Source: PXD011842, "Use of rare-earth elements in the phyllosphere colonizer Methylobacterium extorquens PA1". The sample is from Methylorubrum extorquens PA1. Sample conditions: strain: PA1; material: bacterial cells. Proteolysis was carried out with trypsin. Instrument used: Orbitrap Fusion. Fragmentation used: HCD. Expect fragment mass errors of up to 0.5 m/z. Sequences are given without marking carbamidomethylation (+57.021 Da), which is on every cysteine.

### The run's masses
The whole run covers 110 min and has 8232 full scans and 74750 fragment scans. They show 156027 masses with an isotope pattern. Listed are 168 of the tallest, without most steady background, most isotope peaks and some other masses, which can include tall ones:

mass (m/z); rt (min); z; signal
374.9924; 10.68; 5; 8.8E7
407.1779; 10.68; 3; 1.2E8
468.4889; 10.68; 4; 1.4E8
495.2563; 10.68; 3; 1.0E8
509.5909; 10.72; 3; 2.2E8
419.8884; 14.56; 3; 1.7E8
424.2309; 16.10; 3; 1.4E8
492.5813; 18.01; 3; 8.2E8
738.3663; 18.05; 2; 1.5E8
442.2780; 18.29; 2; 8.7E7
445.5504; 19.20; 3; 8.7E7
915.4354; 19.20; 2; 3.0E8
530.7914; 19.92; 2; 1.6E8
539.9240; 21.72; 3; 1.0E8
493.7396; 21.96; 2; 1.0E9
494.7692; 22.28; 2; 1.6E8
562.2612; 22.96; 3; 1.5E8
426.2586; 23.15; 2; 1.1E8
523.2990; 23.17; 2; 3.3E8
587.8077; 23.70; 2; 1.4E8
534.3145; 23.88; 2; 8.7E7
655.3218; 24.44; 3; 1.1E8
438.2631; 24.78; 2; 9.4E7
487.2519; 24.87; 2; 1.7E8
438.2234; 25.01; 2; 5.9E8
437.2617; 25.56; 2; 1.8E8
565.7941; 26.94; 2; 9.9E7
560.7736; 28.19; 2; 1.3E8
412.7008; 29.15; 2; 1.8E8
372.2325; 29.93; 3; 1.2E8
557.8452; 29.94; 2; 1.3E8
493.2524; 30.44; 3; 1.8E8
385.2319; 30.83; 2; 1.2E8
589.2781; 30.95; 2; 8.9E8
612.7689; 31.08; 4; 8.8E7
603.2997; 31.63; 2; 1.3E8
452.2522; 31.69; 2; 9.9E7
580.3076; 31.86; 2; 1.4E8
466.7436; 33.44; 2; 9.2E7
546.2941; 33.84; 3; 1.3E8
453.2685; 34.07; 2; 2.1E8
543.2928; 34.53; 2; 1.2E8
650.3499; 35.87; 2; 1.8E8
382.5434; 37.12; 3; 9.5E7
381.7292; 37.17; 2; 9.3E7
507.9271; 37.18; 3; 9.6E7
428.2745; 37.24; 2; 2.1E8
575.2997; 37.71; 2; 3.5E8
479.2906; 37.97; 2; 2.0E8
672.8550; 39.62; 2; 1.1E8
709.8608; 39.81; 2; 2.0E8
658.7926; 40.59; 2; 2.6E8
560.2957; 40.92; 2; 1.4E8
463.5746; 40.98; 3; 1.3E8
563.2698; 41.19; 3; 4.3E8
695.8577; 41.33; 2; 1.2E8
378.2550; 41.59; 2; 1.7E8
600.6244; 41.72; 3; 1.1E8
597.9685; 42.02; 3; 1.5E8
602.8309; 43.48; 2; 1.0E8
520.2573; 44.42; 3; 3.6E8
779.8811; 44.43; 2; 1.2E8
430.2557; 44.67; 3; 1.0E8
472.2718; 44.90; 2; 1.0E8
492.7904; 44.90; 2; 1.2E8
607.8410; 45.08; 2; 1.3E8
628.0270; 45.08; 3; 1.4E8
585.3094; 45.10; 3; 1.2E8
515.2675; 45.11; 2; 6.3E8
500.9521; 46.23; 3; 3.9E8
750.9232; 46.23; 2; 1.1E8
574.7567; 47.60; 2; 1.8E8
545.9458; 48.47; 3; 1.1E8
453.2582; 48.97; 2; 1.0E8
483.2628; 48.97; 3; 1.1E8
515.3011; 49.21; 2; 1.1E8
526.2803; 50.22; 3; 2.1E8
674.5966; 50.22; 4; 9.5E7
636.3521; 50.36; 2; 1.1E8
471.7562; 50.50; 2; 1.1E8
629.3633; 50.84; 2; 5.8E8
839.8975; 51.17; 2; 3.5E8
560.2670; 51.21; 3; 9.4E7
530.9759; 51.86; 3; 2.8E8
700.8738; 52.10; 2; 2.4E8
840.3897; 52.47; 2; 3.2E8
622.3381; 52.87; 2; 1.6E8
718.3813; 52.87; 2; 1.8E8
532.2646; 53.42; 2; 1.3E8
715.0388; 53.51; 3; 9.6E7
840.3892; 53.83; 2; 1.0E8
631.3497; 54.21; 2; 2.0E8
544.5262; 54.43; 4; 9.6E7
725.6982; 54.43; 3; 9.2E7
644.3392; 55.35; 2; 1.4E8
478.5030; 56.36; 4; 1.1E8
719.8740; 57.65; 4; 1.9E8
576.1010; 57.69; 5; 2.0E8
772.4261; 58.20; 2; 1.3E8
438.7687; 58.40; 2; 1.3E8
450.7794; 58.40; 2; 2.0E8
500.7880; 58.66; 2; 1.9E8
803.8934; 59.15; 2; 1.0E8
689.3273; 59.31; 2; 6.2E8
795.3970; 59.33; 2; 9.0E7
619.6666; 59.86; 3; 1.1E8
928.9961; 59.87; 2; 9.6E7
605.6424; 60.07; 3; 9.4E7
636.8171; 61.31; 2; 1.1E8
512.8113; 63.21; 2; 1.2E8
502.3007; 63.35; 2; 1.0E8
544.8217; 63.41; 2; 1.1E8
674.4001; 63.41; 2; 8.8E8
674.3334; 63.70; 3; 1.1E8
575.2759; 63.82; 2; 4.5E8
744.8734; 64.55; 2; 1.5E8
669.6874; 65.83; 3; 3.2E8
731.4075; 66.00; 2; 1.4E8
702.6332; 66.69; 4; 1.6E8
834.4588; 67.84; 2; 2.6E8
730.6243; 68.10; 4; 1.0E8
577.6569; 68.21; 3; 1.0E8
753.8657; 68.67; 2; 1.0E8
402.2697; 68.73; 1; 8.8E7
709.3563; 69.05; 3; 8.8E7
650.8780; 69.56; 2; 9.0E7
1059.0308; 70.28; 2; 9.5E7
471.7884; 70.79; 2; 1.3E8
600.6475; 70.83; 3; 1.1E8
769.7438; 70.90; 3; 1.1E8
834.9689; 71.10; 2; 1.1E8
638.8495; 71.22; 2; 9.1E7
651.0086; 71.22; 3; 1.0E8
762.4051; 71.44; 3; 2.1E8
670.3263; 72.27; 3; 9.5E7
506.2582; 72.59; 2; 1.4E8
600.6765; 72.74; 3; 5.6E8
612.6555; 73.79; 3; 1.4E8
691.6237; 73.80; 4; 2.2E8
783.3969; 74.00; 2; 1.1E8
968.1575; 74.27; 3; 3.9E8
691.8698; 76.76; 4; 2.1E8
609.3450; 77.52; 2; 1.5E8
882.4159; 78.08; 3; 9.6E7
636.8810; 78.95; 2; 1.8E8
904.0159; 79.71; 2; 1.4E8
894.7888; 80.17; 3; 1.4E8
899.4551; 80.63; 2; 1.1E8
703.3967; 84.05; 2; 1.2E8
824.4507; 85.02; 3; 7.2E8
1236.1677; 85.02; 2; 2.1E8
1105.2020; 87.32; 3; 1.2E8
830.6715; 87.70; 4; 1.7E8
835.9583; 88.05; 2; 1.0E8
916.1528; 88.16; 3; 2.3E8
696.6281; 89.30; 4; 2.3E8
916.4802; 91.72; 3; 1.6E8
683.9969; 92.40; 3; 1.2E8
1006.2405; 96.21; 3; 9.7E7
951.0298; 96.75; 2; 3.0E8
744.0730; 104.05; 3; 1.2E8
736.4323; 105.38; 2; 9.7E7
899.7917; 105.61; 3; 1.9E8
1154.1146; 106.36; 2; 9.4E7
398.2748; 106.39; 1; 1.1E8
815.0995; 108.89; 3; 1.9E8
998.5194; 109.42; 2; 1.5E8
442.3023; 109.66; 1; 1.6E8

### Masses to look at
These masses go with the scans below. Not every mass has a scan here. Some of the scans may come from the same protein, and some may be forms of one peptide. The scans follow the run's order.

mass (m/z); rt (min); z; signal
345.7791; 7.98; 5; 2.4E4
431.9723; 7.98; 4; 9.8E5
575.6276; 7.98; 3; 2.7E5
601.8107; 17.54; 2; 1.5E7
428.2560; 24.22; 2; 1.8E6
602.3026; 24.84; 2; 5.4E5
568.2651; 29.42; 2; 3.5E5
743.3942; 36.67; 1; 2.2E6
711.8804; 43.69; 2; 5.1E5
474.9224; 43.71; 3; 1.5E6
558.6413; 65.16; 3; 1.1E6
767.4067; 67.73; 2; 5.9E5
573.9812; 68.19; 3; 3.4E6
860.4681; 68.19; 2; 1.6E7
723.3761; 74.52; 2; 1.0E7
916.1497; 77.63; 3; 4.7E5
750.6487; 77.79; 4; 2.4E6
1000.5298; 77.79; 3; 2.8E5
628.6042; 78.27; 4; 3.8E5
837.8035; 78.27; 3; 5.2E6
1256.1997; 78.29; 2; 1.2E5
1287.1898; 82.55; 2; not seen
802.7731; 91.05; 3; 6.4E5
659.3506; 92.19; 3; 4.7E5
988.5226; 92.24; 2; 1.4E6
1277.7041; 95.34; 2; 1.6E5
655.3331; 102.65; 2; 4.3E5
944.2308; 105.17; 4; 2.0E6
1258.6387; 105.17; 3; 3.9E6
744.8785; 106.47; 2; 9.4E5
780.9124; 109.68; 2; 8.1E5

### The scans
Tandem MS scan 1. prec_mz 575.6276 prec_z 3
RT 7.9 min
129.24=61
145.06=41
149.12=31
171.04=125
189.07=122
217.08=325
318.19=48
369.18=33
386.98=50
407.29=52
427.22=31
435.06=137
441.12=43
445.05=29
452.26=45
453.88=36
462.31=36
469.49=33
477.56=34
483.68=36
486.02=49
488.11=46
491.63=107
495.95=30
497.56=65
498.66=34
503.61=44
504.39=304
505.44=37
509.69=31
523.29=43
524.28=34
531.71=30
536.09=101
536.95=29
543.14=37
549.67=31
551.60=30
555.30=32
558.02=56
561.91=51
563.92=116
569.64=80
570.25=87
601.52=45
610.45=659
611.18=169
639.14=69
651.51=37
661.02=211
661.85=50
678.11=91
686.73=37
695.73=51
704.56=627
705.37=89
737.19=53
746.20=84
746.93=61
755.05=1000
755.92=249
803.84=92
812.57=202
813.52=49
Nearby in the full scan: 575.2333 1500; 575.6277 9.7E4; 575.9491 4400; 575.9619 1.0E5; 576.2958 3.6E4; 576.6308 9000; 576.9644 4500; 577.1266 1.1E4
Top candidate: TDTSTPDTVRKPGHGR, very high, 99%
From: cysteine synthase (BK022_11395, A0A1S1P688, Methylorubrum extorquens)
Peak assignments: 755.05 y14²⁺ | 610.45 y11²⁺ | 704.56 y13²⁺ | 217.08 b2 | 504.39 y9²⁺ | 661.02 y12²⁺ | 812.57 y15²⁺ | 189.07 a2 | 569.64 parent-H2O³⁺ | 561.91 y10²⁺ | 318.19 b3 | 523.29 y5 | 651.51 y6 | 453.88 y8²⁺ | 369.18 y3

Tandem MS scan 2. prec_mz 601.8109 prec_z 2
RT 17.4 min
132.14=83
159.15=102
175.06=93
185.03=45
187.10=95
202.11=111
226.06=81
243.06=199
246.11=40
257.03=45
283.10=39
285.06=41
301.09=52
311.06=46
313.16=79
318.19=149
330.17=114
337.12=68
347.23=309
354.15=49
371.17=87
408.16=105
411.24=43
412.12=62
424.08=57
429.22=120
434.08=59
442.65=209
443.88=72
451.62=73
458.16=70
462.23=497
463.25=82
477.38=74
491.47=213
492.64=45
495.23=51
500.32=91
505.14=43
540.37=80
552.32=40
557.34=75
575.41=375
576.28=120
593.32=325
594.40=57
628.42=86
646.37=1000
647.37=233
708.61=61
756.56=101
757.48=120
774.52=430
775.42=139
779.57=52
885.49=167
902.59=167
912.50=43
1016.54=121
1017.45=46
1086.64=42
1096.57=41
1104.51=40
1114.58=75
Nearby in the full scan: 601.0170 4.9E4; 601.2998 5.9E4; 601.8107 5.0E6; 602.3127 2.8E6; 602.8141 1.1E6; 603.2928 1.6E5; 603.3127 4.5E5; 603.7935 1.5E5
Top candidate: VSNQQAIDTAR, very high, 99%
From: cysteine synthase (BK022_11395, A0A1S1P688, Methylorubrum extorquens)
Peak assignments: 646.37 y6 | 462.23 y4 | 774.52 y7 | 575.41 y5 | 347.23 y3 | 647.37 y6 iso1 | 885.49 y8-NH3 | 902.59 y8 | 775.42 y7 iso1 | 1016.54 y9 | 576.28 y5 iso1 | 429.22 b4 | 757.48 y7-NH3 | 330.17 y3-NH3 | 159.15 a2 | 187.10 b2 | 175.06 y1 | 628.42 b6 | 463.25 y4 iso1 | 540.37 b5-NH3 | 412.12 b4-NH3 | 301.09 b3 | 1017.45 y9 iso1 | 411.24 b4-H2O | 246.11 y2 | 552.32 y10²⁺ | 283.10 b3-H2O

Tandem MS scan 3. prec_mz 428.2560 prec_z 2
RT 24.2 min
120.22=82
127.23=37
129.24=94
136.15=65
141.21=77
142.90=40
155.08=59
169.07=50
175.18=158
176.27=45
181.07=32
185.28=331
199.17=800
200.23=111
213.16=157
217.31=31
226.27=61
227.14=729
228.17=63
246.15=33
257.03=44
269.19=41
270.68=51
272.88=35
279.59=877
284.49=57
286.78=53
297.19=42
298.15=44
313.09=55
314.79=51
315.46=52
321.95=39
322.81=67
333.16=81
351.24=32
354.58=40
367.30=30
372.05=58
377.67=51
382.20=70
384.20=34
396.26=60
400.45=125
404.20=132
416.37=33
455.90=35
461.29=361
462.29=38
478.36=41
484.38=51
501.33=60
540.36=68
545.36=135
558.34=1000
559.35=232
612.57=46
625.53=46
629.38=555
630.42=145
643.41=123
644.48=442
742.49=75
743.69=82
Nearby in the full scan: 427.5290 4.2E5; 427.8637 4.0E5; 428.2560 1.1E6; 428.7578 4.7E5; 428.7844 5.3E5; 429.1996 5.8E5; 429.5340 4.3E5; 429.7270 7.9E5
Top candidate: LLAPGASAR, very high, 99%
From: Aldose 1-epimerase (TK0001_3260, A0A2N9ARE4, Methylorubrum extorquens)
Peak assignments: 558.34 y6 | 279.59 y6²⁺ | 199.17 a2 | 227.14 b2 | 629.38 y7 | 461.29 y5 | 559.35 y6 iso1 | 175.18 y1 | 630.42 y7 iso1 | 404.20 y4 | 333.16 y3 | 742.49 y8 | 540.36 y6-H2O | 298.15 b3 | 462.29 y5 iso1 | 246.15 y2 | 367.30 a4

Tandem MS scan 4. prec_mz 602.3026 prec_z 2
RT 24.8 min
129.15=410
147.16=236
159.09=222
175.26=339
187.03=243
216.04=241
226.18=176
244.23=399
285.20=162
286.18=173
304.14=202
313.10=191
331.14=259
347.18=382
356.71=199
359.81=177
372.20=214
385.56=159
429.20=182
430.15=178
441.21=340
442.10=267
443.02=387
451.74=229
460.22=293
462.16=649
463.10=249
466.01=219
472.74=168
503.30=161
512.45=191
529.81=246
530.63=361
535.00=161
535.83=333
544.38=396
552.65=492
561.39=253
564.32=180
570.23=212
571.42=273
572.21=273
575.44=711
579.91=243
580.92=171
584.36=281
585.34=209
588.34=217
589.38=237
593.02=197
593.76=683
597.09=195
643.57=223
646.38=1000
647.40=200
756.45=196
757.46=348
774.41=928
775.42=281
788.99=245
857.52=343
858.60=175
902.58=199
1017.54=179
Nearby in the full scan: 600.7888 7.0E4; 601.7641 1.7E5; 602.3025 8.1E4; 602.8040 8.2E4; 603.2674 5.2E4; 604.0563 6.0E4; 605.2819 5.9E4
Against scan 2, the neutral mass is about 0.98 Da heavier. Shared peaks include scan 2's y1, y3, y4, y5, y6, y7, y8 and y10²⁺.
Top candidate: VSN[Deamidated]QQAIDTAR, very high, 98%
From: cysteine synthase (BK022_11395, A0A1S1P688, Methylorubrum extorquens)
Peak assignments: 646.38 y6 | 774.41 y7 | 575.44 y5 | 593.76 parent-H2O²⁺ | 462.16 y4 | 552.65 y10²⁺ | 347.18 y3 | 857.52 b8 | 175.26 y1 | 775.42 y7 iso1 | 463.10 y4 iso1 | 187.03 b2 | 451.74 y8²⁺ | 159.09 a2 | 647.40 y6 iso1 | 902.58 y8 | 756.45 y7-H2O | 1017.54 y9 | 858.60 b8 iso1 | 285.20 b3-NH3

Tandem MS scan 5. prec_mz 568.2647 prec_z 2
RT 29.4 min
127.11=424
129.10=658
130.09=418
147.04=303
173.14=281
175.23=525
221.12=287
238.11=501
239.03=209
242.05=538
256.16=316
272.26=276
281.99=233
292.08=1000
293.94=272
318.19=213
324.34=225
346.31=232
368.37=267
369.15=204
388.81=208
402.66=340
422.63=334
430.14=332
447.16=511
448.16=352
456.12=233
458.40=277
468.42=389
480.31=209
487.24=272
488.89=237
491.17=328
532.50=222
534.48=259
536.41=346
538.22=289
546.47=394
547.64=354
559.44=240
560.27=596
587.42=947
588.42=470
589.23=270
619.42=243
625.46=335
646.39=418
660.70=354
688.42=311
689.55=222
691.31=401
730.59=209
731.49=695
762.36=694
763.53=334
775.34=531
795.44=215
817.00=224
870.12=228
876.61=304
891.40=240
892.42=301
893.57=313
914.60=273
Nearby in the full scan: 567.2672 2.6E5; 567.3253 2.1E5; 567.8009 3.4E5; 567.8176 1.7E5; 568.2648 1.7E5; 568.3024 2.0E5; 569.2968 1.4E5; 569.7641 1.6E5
Top candidate: [Carbamyl]-TDTSTPDTVR, high, 90%
From: cysteine synthase (BK022_11395, A0A1S1P688, Methylorubrum extorquens)
Peak assignments: 587.42 y5 | 775.34 y7 | 175.23 y1 | 588.42 y5 iso1 | 646.39 b6 | 688.42 y6 | 876.61 y8 | 559.44 parent-H2O²⁺

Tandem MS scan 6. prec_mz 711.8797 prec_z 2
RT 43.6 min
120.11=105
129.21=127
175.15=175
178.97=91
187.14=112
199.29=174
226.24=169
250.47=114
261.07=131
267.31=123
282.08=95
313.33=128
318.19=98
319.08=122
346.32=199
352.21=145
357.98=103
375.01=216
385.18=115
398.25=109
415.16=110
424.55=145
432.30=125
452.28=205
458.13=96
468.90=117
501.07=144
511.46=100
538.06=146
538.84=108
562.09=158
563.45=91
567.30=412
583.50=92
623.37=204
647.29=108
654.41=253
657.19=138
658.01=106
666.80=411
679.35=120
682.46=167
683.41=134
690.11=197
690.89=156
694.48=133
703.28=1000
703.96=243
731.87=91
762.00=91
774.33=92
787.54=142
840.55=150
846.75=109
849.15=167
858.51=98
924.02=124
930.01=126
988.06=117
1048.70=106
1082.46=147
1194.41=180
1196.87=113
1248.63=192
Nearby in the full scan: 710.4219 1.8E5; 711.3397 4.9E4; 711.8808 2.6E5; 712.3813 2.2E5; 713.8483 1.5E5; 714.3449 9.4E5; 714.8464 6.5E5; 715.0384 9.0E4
Top candidate: RIVTIACSFAER, high, 90%
From: cysteine synthase (BK022_11395, A0A1S1P688, Methylorubrum extorquens)
Peak assignments: 703.28 parent-H2O²⁺ | 654.41 b6 | 452.28 b4-H2O | 1248.63 b11 | 175.15 y1 | 352.21 b3-NH3 | 385.18 y6²⁺ | 1048.70 b9 | 120.11 F immonium | 583.50 b5

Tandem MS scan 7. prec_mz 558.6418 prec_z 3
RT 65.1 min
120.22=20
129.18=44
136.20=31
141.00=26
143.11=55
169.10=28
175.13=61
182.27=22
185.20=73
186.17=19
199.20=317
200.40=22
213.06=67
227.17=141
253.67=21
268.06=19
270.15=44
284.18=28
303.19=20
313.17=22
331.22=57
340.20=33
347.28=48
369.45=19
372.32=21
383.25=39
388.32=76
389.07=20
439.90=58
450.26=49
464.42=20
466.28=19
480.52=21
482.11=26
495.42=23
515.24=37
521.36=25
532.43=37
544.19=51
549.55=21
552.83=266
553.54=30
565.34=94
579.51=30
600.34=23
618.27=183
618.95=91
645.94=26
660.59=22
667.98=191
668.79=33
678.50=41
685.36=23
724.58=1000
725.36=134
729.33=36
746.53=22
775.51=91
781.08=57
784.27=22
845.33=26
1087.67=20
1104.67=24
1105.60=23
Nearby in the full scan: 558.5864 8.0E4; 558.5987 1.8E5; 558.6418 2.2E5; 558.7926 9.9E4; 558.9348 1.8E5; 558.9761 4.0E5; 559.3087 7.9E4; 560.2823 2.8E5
Top candidate: LILVMPETMSVERR, very high, 99%
From: cysteine synthase (BK022_11395, A0A1S1P688, Methylorubrum extorquens)
Peak assignments: 724.58 y12²⁺ | 199.20 a2 | 667.98 y11²⁺ | 618.27 y10²⁺ | 227.17 b2 | 175.13 y1 | 781.08 y13²⁺ | 331.22 y2 | 340.20 b3 | 1104.67 y9 | 313.17 y2-H2O

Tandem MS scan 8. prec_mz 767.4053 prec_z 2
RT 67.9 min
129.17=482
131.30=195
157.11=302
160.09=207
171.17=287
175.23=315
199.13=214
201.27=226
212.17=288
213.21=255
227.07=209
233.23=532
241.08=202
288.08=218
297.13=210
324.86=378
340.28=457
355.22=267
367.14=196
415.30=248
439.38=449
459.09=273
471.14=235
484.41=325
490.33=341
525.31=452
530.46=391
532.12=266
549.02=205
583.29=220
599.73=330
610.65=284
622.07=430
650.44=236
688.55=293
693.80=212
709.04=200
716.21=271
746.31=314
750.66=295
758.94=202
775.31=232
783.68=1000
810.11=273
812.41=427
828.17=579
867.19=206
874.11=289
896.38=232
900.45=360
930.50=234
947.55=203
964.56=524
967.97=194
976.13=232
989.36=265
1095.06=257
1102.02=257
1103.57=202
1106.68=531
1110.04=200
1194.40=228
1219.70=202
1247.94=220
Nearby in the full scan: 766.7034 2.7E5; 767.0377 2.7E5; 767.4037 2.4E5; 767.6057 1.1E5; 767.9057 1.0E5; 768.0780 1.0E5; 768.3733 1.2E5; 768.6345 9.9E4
Relative to scan 7, this peptide measures about 140.11 Da lighter. Shared peaks include scan 7's b3 and y1. Moved by the same mass: that scan's y9 to 964.56 (y8 here).
Top candidate: LILVMPETM[Oxidation]SVER, high, 90%
From: cysteine synthase (BK022_11395, A0A1S1P688, Methylorubrum extorquens)
Peak assignments: 964.56 y8 | 340.28 b3 | 439.38 b4 | 490.33 y4 | 175.23 y1 | 157.11 y1-H2O

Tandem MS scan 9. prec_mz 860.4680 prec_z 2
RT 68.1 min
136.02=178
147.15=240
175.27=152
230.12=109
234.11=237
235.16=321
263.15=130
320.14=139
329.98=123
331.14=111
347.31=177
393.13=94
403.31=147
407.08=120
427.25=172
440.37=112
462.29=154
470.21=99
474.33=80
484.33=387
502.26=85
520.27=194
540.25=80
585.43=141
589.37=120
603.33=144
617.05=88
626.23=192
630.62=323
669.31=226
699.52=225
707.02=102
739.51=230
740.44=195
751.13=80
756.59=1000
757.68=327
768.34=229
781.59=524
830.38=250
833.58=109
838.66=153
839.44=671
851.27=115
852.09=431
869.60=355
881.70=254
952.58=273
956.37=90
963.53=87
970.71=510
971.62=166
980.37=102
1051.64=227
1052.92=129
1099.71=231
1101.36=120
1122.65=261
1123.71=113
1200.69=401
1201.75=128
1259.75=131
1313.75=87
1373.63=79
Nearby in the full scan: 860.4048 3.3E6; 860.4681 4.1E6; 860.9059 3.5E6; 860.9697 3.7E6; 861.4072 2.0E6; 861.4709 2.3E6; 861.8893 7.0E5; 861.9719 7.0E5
Top candidate: VYGSITETIGNTPLVR, very high, 99%
From: cysteine synthase (BK022_11395, A0A1S1P688, Methylorubrum extorquens)
Peak assignments: 756.59 y7 | 970.71 y9 | 1200.69 y11 | 484.33 y4 | 869.60 y8 | 757.68 y7 iso1 | 235.16 a2 | 952.58 y9-H2O | 1099.71 y10 | 739.51 y7-NH3 | 699.52 y6 | 520.27 b5 | 136.02 Y immonium | 971.62 y9 iso1 | 175.27 y1 | 603.33 b6-H2O | 585.43 y5 | 320.14 b3 | 263.15 b2 | 1201.75 y11 iso1 | 407.08 b4 | 833.58 b8-H2O | 1313.75 y12 | 502.26 b5-H2O

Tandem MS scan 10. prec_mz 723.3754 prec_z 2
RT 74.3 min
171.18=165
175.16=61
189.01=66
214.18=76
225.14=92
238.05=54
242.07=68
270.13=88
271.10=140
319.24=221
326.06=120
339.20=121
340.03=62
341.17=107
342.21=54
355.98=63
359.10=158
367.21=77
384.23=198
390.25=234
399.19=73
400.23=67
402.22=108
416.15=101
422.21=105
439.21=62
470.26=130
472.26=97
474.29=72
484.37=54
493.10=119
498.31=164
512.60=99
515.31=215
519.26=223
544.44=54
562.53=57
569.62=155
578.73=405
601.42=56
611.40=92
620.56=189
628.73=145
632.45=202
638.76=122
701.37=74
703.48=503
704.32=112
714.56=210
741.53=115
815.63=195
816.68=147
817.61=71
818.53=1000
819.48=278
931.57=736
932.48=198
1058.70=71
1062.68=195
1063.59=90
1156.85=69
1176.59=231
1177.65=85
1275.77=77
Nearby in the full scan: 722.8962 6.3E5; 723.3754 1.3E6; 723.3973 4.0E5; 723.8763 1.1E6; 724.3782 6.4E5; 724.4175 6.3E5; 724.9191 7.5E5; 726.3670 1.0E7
Top candidate: IGVNMIDALEASGR, very high, 99%
From: cysteine synthase (BK022_11395, A0A1S1P688, Methylorubrum extorquens)
Peak assignments: 818.53 y8 | 931.57 y9 | 703.48 y7 | 819.48 y8 iso1 | 390.25 y4 | 1176.59 y11 | 519.26 y5 | 319.24 y3 | 515.31 b5 | 714.56 parent-H2O²⁺ | 632.45 y6 | 932.48 y9 iso1 | 384.23 b4 | 1062.68 y10 | 171.18 b2 | 498.31 b5-NH3 | 704.32 y7 iso1 | 611.40 b6-NH3 | 1063.59 y10 iso1 | 270.13 b3 | 1177.65 y11 iso1 | 367.21 b4-NH3 | 1275.77 y12 | 214.18 y2-H2O | 175.16 y1

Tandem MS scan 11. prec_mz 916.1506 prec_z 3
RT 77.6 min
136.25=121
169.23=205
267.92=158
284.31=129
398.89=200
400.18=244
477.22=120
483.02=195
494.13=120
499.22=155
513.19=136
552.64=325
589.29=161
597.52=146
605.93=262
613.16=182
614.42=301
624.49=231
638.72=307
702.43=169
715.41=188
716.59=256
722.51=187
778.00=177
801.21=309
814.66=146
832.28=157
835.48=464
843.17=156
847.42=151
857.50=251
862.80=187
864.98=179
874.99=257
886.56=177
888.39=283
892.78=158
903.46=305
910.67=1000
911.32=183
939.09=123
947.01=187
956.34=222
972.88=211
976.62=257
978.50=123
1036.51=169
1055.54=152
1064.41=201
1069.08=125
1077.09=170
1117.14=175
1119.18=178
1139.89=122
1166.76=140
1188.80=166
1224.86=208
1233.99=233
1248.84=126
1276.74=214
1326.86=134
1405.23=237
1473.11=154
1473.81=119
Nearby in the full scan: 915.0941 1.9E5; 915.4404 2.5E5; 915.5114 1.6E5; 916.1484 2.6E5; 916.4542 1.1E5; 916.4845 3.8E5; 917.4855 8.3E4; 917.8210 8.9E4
Top candidate: no peptide assigned

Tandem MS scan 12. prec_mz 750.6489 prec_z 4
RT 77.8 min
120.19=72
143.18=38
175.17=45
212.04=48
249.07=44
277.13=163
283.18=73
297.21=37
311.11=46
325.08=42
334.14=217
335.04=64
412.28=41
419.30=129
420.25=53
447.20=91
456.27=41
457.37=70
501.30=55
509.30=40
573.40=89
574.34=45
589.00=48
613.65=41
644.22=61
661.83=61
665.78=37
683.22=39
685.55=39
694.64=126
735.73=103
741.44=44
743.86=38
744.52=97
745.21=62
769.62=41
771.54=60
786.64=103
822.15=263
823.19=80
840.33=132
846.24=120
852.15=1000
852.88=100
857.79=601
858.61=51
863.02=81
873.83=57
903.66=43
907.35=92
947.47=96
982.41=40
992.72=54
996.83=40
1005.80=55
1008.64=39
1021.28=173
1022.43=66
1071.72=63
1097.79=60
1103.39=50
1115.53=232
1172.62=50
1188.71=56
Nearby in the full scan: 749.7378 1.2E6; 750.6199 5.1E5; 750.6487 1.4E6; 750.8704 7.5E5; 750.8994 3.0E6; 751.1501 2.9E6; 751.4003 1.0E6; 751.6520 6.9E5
Top candidate: FEGIPGGISTGGNVAAALELAGRPEFQGKR, very high, 99%
From: cysteine synthase (BK022_11395, A0A1S1P688, Methylorubrum extorquens)
Peak assignments: 852.15 y26³⁺ | 857.79 y16²⁺ | 822.15 y15²⁺ | 1115.53 y22²⁺ | 334.14 b3 | 1021.28 y20²⁺ | 277.13 b2 | 840.33 b9-H2O | 419.30 a4 | 694.64 y12²⁺ | 786.64 y14²⁺ | 907.35 y17²⁺ | 447.20 b4 | 573.40 y10²⁺ or a6 | 1071.72 y21²⁺ | 771.54 b8 | 175.17 y1 | 249.07 a2

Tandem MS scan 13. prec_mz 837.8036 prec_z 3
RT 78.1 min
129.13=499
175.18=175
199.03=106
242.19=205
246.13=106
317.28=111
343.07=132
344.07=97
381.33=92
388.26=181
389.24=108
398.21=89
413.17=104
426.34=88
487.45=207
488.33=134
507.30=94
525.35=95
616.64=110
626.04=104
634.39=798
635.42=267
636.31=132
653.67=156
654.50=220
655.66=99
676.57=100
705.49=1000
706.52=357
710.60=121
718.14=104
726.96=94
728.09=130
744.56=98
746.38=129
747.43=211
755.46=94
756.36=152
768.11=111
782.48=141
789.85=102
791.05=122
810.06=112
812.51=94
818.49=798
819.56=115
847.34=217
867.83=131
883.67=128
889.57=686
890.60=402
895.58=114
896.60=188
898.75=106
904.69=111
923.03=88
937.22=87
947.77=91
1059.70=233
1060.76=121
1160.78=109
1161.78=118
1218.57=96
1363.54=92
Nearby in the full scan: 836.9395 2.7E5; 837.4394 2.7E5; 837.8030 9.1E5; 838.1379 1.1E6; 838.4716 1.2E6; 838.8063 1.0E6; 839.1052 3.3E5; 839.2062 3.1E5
Top candidate: LKPGGTLVEPTSGNTGIALAFVAAAR, very high, 98%
From: cysteine synthase (BK022_11395, A0A1S1P688, Methylorubrum extorquens)
Peak assignments: 705.49 y7 | 634.39 y6 | 818.49 y8 | 889.57 y9 | 890.60 y9 iso1 | 706.52 y7 iso1 | 635.42 y6 iso1 | 1059.70 y11 | 487.45 y5 | 242.19 b2 | 388.26 y4 | 175.18 y1 | 1060.76 y11 iso1 | 819.56 y8 iso1 | 895.58 b9 | 317.28 y3 | 1160.78 y12 | 246.13 y2 | 718.14 b15-H2O²⁺ | 676.57 b14²⁺ | 755.46 b16²⁺ | 726.96 b15²⁺ | 923.03 y19²⁺

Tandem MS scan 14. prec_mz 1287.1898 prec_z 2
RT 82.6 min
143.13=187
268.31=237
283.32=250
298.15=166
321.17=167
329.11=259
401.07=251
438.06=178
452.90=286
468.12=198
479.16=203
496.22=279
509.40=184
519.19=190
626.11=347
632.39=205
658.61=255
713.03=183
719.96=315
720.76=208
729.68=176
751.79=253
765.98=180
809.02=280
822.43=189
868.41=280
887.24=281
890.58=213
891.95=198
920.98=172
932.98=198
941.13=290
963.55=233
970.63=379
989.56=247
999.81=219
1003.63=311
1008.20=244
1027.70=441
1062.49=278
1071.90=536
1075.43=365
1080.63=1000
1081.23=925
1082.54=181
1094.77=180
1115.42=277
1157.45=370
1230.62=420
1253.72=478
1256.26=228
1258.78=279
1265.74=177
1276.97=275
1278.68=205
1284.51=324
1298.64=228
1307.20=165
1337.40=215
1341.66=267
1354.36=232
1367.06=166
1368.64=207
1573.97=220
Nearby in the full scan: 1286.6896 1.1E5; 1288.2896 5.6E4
Top candidate: no confident match

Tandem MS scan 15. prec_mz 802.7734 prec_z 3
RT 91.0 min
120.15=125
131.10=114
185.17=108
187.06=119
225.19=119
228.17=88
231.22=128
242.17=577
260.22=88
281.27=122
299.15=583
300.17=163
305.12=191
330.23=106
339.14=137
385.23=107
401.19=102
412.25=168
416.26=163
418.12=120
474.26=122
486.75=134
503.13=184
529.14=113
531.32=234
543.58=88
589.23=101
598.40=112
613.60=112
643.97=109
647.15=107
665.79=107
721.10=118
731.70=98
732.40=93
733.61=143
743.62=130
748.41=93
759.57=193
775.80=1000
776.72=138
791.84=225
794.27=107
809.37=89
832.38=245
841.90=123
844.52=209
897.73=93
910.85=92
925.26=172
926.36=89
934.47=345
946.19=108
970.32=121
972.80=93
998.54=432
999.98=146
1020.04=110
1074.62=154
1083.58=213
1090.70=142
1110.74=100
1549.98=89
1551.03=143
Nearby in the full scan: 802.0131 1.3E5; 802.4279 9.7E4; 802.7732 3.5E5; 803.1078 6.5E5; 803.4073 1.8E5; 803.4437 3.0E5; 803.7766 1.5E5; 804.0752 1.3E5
Top candidate: IQGIGAGFIPDNLHTDILDGVLK, very high, 99%
From: cysteine synthase (BK022_11395, A0A1S1P688, Methylorubrum extorquens)
Peak assignments: 775.80 y14²⁺ | 299.15 b3 | 242.17 b2 | 934.47 y17²⁺ | 832.38 y15²⁺ | 531.32 y5 | 1083.58 y21²⁺ | 412.25 b4 | 416.26 y4 | 120.15 F immonium | 225.19 b2-NH3 | 665.79 y19³⁺ | 1110.74 y10 | 260.22 y2

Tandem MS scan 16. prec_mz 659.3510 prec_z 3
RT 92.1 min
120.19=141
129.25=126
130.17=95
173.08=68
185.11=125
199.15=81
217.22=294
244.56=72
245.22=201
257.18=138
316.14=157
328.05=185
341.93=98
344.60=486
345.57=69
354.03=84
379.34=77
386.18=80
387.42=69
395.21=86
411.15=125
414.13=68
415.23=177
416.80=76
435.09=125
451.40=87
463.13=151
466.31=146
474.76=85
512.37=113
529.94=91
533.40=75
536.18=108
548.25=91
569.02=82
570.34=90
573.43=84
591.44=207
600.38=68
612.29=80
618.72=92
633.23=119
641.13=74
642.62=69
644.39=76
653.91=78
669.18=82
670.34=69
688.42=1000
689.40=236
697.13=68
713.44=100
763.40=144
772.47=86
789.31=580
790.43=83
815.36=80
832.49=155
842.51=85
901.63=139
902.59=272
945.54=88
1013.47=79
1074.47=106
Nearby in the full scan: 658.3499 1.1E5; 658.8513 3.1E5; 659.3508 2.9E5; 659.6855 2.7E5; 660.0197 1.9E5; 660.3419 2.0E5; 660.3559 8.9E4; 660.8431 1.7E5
Top candidate: MLAFLGAQLELTPGAQGMK, very high, 99%
From: cysteine synthase (BK022_11395, A0A1S1P688, Methylorubrum extorquens)
Peak assignments: 688.42 y7 | 789.31 y8 | 344.60 y7²⁺ | 217.22 a2 | 902.59 y9 | 689.40 y7 iso1 | 591.44 y6 | 245.22 b2 | 316.14 b3 | 832.49 b8 | 463.13 y4 or b4 | 120.19 F immonium | 633.23 b6 | 1074.47 b10 | 945.54 b9 | 395.21 y8²⁺ | 772.47 y8-NH3 | 790.43 y8 iso1 | 815.36 b8-NH3 | 1013.47 y10-H2O | 416.80 b8²⁺

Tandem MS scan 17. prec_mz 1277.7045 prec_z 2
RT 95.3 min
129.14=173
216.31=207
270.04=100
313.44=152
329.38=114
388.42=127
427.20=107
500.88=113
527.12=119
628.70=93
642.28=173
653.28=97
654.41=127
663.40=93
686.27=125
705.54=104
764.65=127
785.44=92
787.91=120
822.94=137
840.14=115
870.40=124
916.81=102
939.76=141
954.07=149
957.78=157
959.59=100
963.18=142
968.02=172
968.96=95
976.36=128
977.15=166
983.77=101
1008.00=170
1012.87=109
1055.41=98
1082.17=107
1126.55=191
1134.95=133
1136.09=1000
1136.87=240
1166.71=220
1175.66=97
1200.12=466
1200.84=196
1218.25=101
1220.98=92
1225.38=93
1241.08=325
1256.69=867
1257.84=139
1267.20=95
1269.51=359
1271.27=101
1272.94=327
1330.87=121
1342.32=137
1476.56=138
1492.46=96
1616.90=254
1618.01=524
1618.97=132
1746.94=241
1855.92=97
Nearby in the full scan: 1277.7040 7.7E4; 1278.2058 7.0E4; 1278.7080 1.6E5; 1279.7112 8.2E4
Top candidate: no peptide assigned

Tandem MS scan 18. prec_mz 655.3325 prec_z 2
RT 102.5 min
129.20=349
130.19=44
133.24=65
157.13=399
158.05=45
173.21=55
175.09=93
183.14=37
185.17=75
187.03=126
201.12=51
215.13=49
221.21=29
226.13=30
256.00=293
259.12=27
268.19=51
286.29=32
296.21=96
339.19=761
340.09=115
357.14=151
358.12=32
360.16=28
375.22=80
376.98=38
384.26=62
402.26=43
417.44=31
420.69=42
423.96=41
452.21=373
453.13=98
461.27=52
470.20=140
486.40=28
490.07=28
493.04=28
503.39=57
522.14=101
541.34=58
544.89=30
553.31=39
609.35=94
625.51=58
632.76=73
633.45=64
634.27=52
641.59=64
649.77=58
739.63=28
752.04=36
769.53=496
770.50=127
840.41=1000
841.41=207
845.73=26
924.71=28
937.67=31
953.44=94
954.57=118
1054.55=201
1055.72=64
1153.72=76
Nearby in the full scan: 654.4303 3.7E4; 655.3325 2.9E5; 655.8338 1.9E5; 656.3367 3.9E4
Against scan 6, this peptide measures about 113.09 Da lighter. The peaks in common include that scan's y1. Moved by the same mass: that scan's b5 to 470.20 (b4 here), b6 to 541.34 (b5 here).
Top candidate: [Carbamyl]-IVTIACSFAER, high, 90%
From: cysteine synthase (BK022_11395, A0A1S1P688, Methylorubrum extorquens)
Peak assignments: 840.41 y7 | 339.19 b3-H2O | 769.53 y6 | 157.13 b1 | 452.21 b4-H2O | 129.20 a1 | 256.00 b2 | 841.41 y7 iso1 | 1054.55 y9 | 357.14 b3 | 470.20 b4 | 770.50 y6 iso1 | 522.14 y4 | 453.13 b4-H2O iso1 | 296.21 y5-H2O²⁺ | 953.44 y8 | 609.35 y5 | 175.09 y1 | 375.22 y3 | 1153.72 y10 | 1055.72 y9 iso1 | 541.34 b5 | 420.69 y7²⁺

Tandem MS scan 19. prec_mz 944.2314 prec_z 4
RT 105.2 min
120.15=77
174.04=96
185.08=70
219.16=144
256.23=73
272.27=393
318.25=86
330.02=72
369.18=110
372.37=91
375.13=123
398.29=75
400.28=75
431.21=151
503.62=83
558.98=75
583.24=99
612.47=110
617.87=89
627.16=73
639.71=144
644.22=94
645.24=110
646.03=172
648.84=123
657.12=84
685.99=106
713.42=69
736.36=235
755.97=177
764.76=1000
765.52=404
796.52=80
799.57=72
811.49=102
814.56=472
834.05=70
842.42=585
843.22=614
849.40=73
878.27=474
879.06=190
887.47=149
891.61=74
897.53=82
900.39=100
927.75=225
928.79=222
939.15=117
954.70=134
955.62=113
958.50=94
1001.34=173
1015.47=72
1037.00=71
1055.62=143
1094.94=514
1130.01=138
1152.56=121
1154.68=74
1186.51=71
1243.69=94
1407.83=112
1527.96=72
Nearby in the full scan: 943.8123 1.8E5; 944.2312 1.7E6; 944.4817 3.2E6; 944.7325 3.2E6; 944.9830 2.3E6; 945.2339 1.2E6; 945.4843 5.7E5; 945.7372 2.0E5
Top candidate: TTAEEIWNDTQGQLDAFVAGVGTGGTVTGVGEVLKPR, high, 90%
From: cysteine synthase (BK022_11395, A0A1S1P688, Methylorubrum extorquens)
Peak assignments: 764.76 y16²⁺ | 842.42 y18²⁺ | 878.27 y19²⁺ | 272.27 y2 | 736.36 y15²⁺ | 927.75 y20²⁺ | 1001.34 y21²⁺ | 887.47 b16²⁺ | 1055.62 y10 | 954.70 y9 | 1152.56 b22²⁺ | 645.24 b6 | 612.47 y5 | 657.12 y13²⁺ | 897.53 y8 | 120.15 F immonium | 400.28 y3 | 1154.68 y11 | 256.23 b3-H2O | 1527.96 y16 | 185.08 b2-H2O

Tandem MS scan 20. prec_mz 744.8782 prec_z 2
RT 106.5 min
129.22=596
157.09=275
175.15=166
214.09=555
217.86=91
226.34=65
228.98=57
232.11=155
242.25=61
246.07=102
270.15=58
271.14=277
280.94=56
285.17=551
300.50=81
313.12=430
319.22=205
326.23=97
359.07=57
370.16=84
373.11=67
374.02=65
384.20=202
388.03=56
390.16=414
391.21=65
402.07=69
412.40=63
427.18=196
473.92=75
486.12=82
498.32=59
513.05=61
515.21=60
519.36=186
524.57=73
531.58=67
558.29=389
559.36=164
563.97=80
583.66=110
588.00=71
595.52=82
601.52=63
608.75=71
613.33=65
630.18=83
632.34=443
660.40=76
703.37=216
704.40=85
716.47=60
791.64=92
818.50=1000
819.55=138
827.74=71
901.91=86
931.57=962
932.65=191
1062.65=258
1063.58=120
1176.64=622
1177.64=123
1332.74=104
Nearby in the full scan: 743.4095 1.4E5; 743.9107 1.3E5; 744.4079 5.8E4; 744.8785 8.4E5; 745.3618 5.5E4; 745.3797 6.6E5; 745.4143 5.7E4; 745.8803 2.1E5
Compared with scan 10, this peptide measures about 43.01 Da heavier. The peaks in common include scan 10's y4, y5, y6, y7, y8, y9, y10 and y11. Moved by the same mass: that scan's b2 to 214.09, b3 to 313.12, b4 to 427.18, b5 to 558.29.
Top candidate: [Carbamyl]-IGVNMIDALEASGR, high, 90%
From: cysteine synthase (BK022_11395, A0A1S1P688, Methylorubrum extorquens)
Peak assignments: 818.50 y8 | 931.57 y9 | 1176.64 y11 | 129.22 a1 | 214.09 b2 | 285.17 a3 | 632.34 y6 | 313.12 b3 | 390.16 y4 | 558.29 b5 | 157.09 b1 | 1062.65 y10 | 703.37 y7 | 319.22 y3 | 427.18 b4 | 932.65 y9 iso1 | 519.36 y5 | 175.15 y1 | 559.36 b5 iso1 | 232.11 y2 | 819.55 y8 iso1 | 1177.64 y11 iso1 | 1063.58 y10 iso1 | 1332.74 y13 | 704.40 y7 iso1 | 373.11 y4-NH3 | 391.21 y4 iso1

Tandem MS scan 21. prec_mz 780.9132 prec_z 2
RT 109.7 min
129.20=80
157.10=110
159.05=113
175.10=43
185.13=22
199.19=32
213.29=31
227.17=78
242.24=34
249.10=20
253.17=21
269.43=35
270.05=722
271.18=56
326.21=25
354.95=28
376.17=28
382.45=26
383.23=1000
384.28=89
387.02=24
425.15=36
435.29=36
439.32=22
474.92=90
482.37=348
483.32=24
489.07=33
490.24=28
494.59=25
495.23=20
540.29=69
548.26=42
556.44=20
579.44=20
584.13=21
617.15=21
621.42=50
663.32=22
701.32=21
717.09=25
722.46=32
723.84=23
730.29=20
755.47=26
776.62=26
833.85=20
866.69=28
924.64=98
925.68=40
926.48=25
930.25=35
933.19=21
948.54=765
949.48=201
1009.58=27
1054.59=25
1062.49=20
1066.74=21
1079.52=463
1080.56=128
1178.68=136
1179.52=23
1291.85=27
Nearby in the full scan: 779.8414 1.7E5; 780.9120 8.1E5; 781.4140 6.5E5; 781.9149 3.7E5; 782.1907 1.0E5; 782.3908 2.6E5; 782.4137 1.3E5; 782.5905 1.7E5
Top candidate: [Carbamyl]-LILVMPETMSVER, high, 85%
From: cysteine synthase (BK022_11395, A0A1S1P688, Methylorubrum extorquens)
Peak assignments: 383.23 b3 | 948.54 y8 | 270.05 b2 | 1079.52 y9 | 482.37 b4 | 949.48 y8 iso1 | 1178.68 y10 | 1080.56 y9 iso1 | 157.10 b1 | 474.92 y8²⁺ | 384.28 b3 iso1 | 129.20 a1 | 540.29 y9²⁺ | 621.42 y5 | 175.10 y1 | 242.24 a2 | 722.46 y6 | 1291.85 y11 | 483.32 b4 iso1 | 1179.52 y10 iso1 | 1062.49 y9-NH3

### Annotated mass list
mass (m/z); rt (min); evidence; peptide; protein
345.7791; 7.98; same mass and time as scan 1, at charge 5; TDTSTPDTVRKPGHGR; cysteine synthase (A0A1S1P688)
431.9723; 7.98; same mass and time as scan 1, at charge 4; TDTSTPDTVRKPGHGR; cysteine synthase (A0A1S1P688)
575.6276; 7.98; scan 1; TDTSTPDTVRKPGHGR; cysteine synthase (A0A1S1P688)
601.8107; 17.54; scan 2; VSNQQAIDTAR; cysteine synthase (A0A1S1P688)
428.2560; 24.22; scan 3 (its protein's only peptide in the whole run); LLAPGASAR; Aldose 1-epimerase (A0A2N9ARE4) (rests on one peptide)
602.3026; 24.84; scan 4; VSN[Deamidated]QQAIDTAR; cysteine synthase (A0A1S1P688)
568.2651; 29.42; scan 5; [Carbamyl]-TDTSTPDTVR; cysteine synthase (A0A1S1P688)
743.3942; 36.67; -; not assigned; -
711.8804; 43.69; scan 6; RIVTIACSFAER; cysteine synthase (A0A1S1P688)
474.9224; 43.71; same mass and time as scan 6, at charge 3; RIVTIACSFAER; cysteine synthase (A0A1S1P688)
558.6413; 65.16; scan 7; LILVMPETMSVERR; cysteine synthase (A0A1S1P688)
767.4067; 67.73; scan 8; LILVMPETM[Oxidation]SVER; cysteine synthase (A0A1S1P688)
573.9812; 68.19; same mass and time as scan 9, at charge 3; VYGSITETIGNTPLVR; cysteine synthase (A0A1S1P688)
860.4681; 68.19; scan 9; VYGSITETIGNTPLVR; cysteine synthase (A0A1S1P688)
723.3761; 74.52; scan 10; IGVNMIDALEASGR; cysteine synthase (A0A1S1P688)
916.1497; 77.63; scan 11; not assigned; -
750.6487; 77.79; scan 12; FEGIPGGISTGGNVAAALELAGRPEFQGKR; cysteine synthase (A0A1S1P688)
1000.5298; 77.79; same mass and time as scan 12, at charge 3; FEGIPGGISTGGNVAAALELAGRPEFQGKR; cysteine synthase (A0A1S1P688)
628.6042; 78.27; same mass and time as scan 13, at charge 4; LKPGGTLVEPTSGNTGIALAFVAAAR; cysteine synthase (A0A1S1P688)
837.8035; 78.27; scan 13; LKPGGTLVEPTSGNTGIALAFVAAAR; cysteine synthase (A0A1S1P688)
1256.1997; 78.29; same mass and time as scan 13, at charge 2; LKPGGTLVEPTSGNTGIALAFVAAAR; cysteine synthase (A0A1S1P688)
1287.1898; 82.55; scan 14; not assigned; -
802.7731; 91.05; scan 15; IQGIGAGFIPDNLHTDILDGVLK; cysteine synthase (A0A1S1P688)
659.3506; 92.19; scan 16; MLAFLGAQLELTPGAQGMK; cysteine synthase (A0A1S1P688)
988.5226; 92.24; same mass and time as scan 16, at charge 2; MLAFLGAQLELTPGAQGMK; cysteine synthase (A0A1S1P688)
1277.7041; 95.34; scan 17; not assigned; -
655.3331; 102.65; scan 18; [Carbamyl]-IVTIACSFAER; cysteine synthase (A0A1S1P688)
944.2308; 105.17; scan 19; TTAEEIWNDTQGQLDAFVAGVGTGGTVTGVGEVLKPR; cysteine synthase (A0A1S1P688)
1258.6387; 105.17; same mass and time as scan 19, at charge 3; TTAEEIWNDTQGQLDAFVAGVGTGGTVTGVGEVLKPR; cysteine synthase (A0A1S1P688)
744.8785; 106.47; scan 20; [Carbamyl]-IGVNMIDALEASGR; cysteine synthase (A0A1S1P688)
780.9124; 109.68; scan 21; [Carbamyl]-LILVMPETMSVER; cysteine synthase (A0A1S1P688)

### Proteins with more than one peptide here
- Scans 1, 2, 4, 5, 6, 7, 8, 9, 10, 12, 13, 15, 16, 18, 19, 20 and 21: 14 peptides of cysteine synthase (BK022_11395, A0A1S1P688, Methylorubrum extorquens). These scans cover residues 2-33, 64-103, 107-120, 122-140, 174-210, 237-270 and 275-315 of its 326 residues.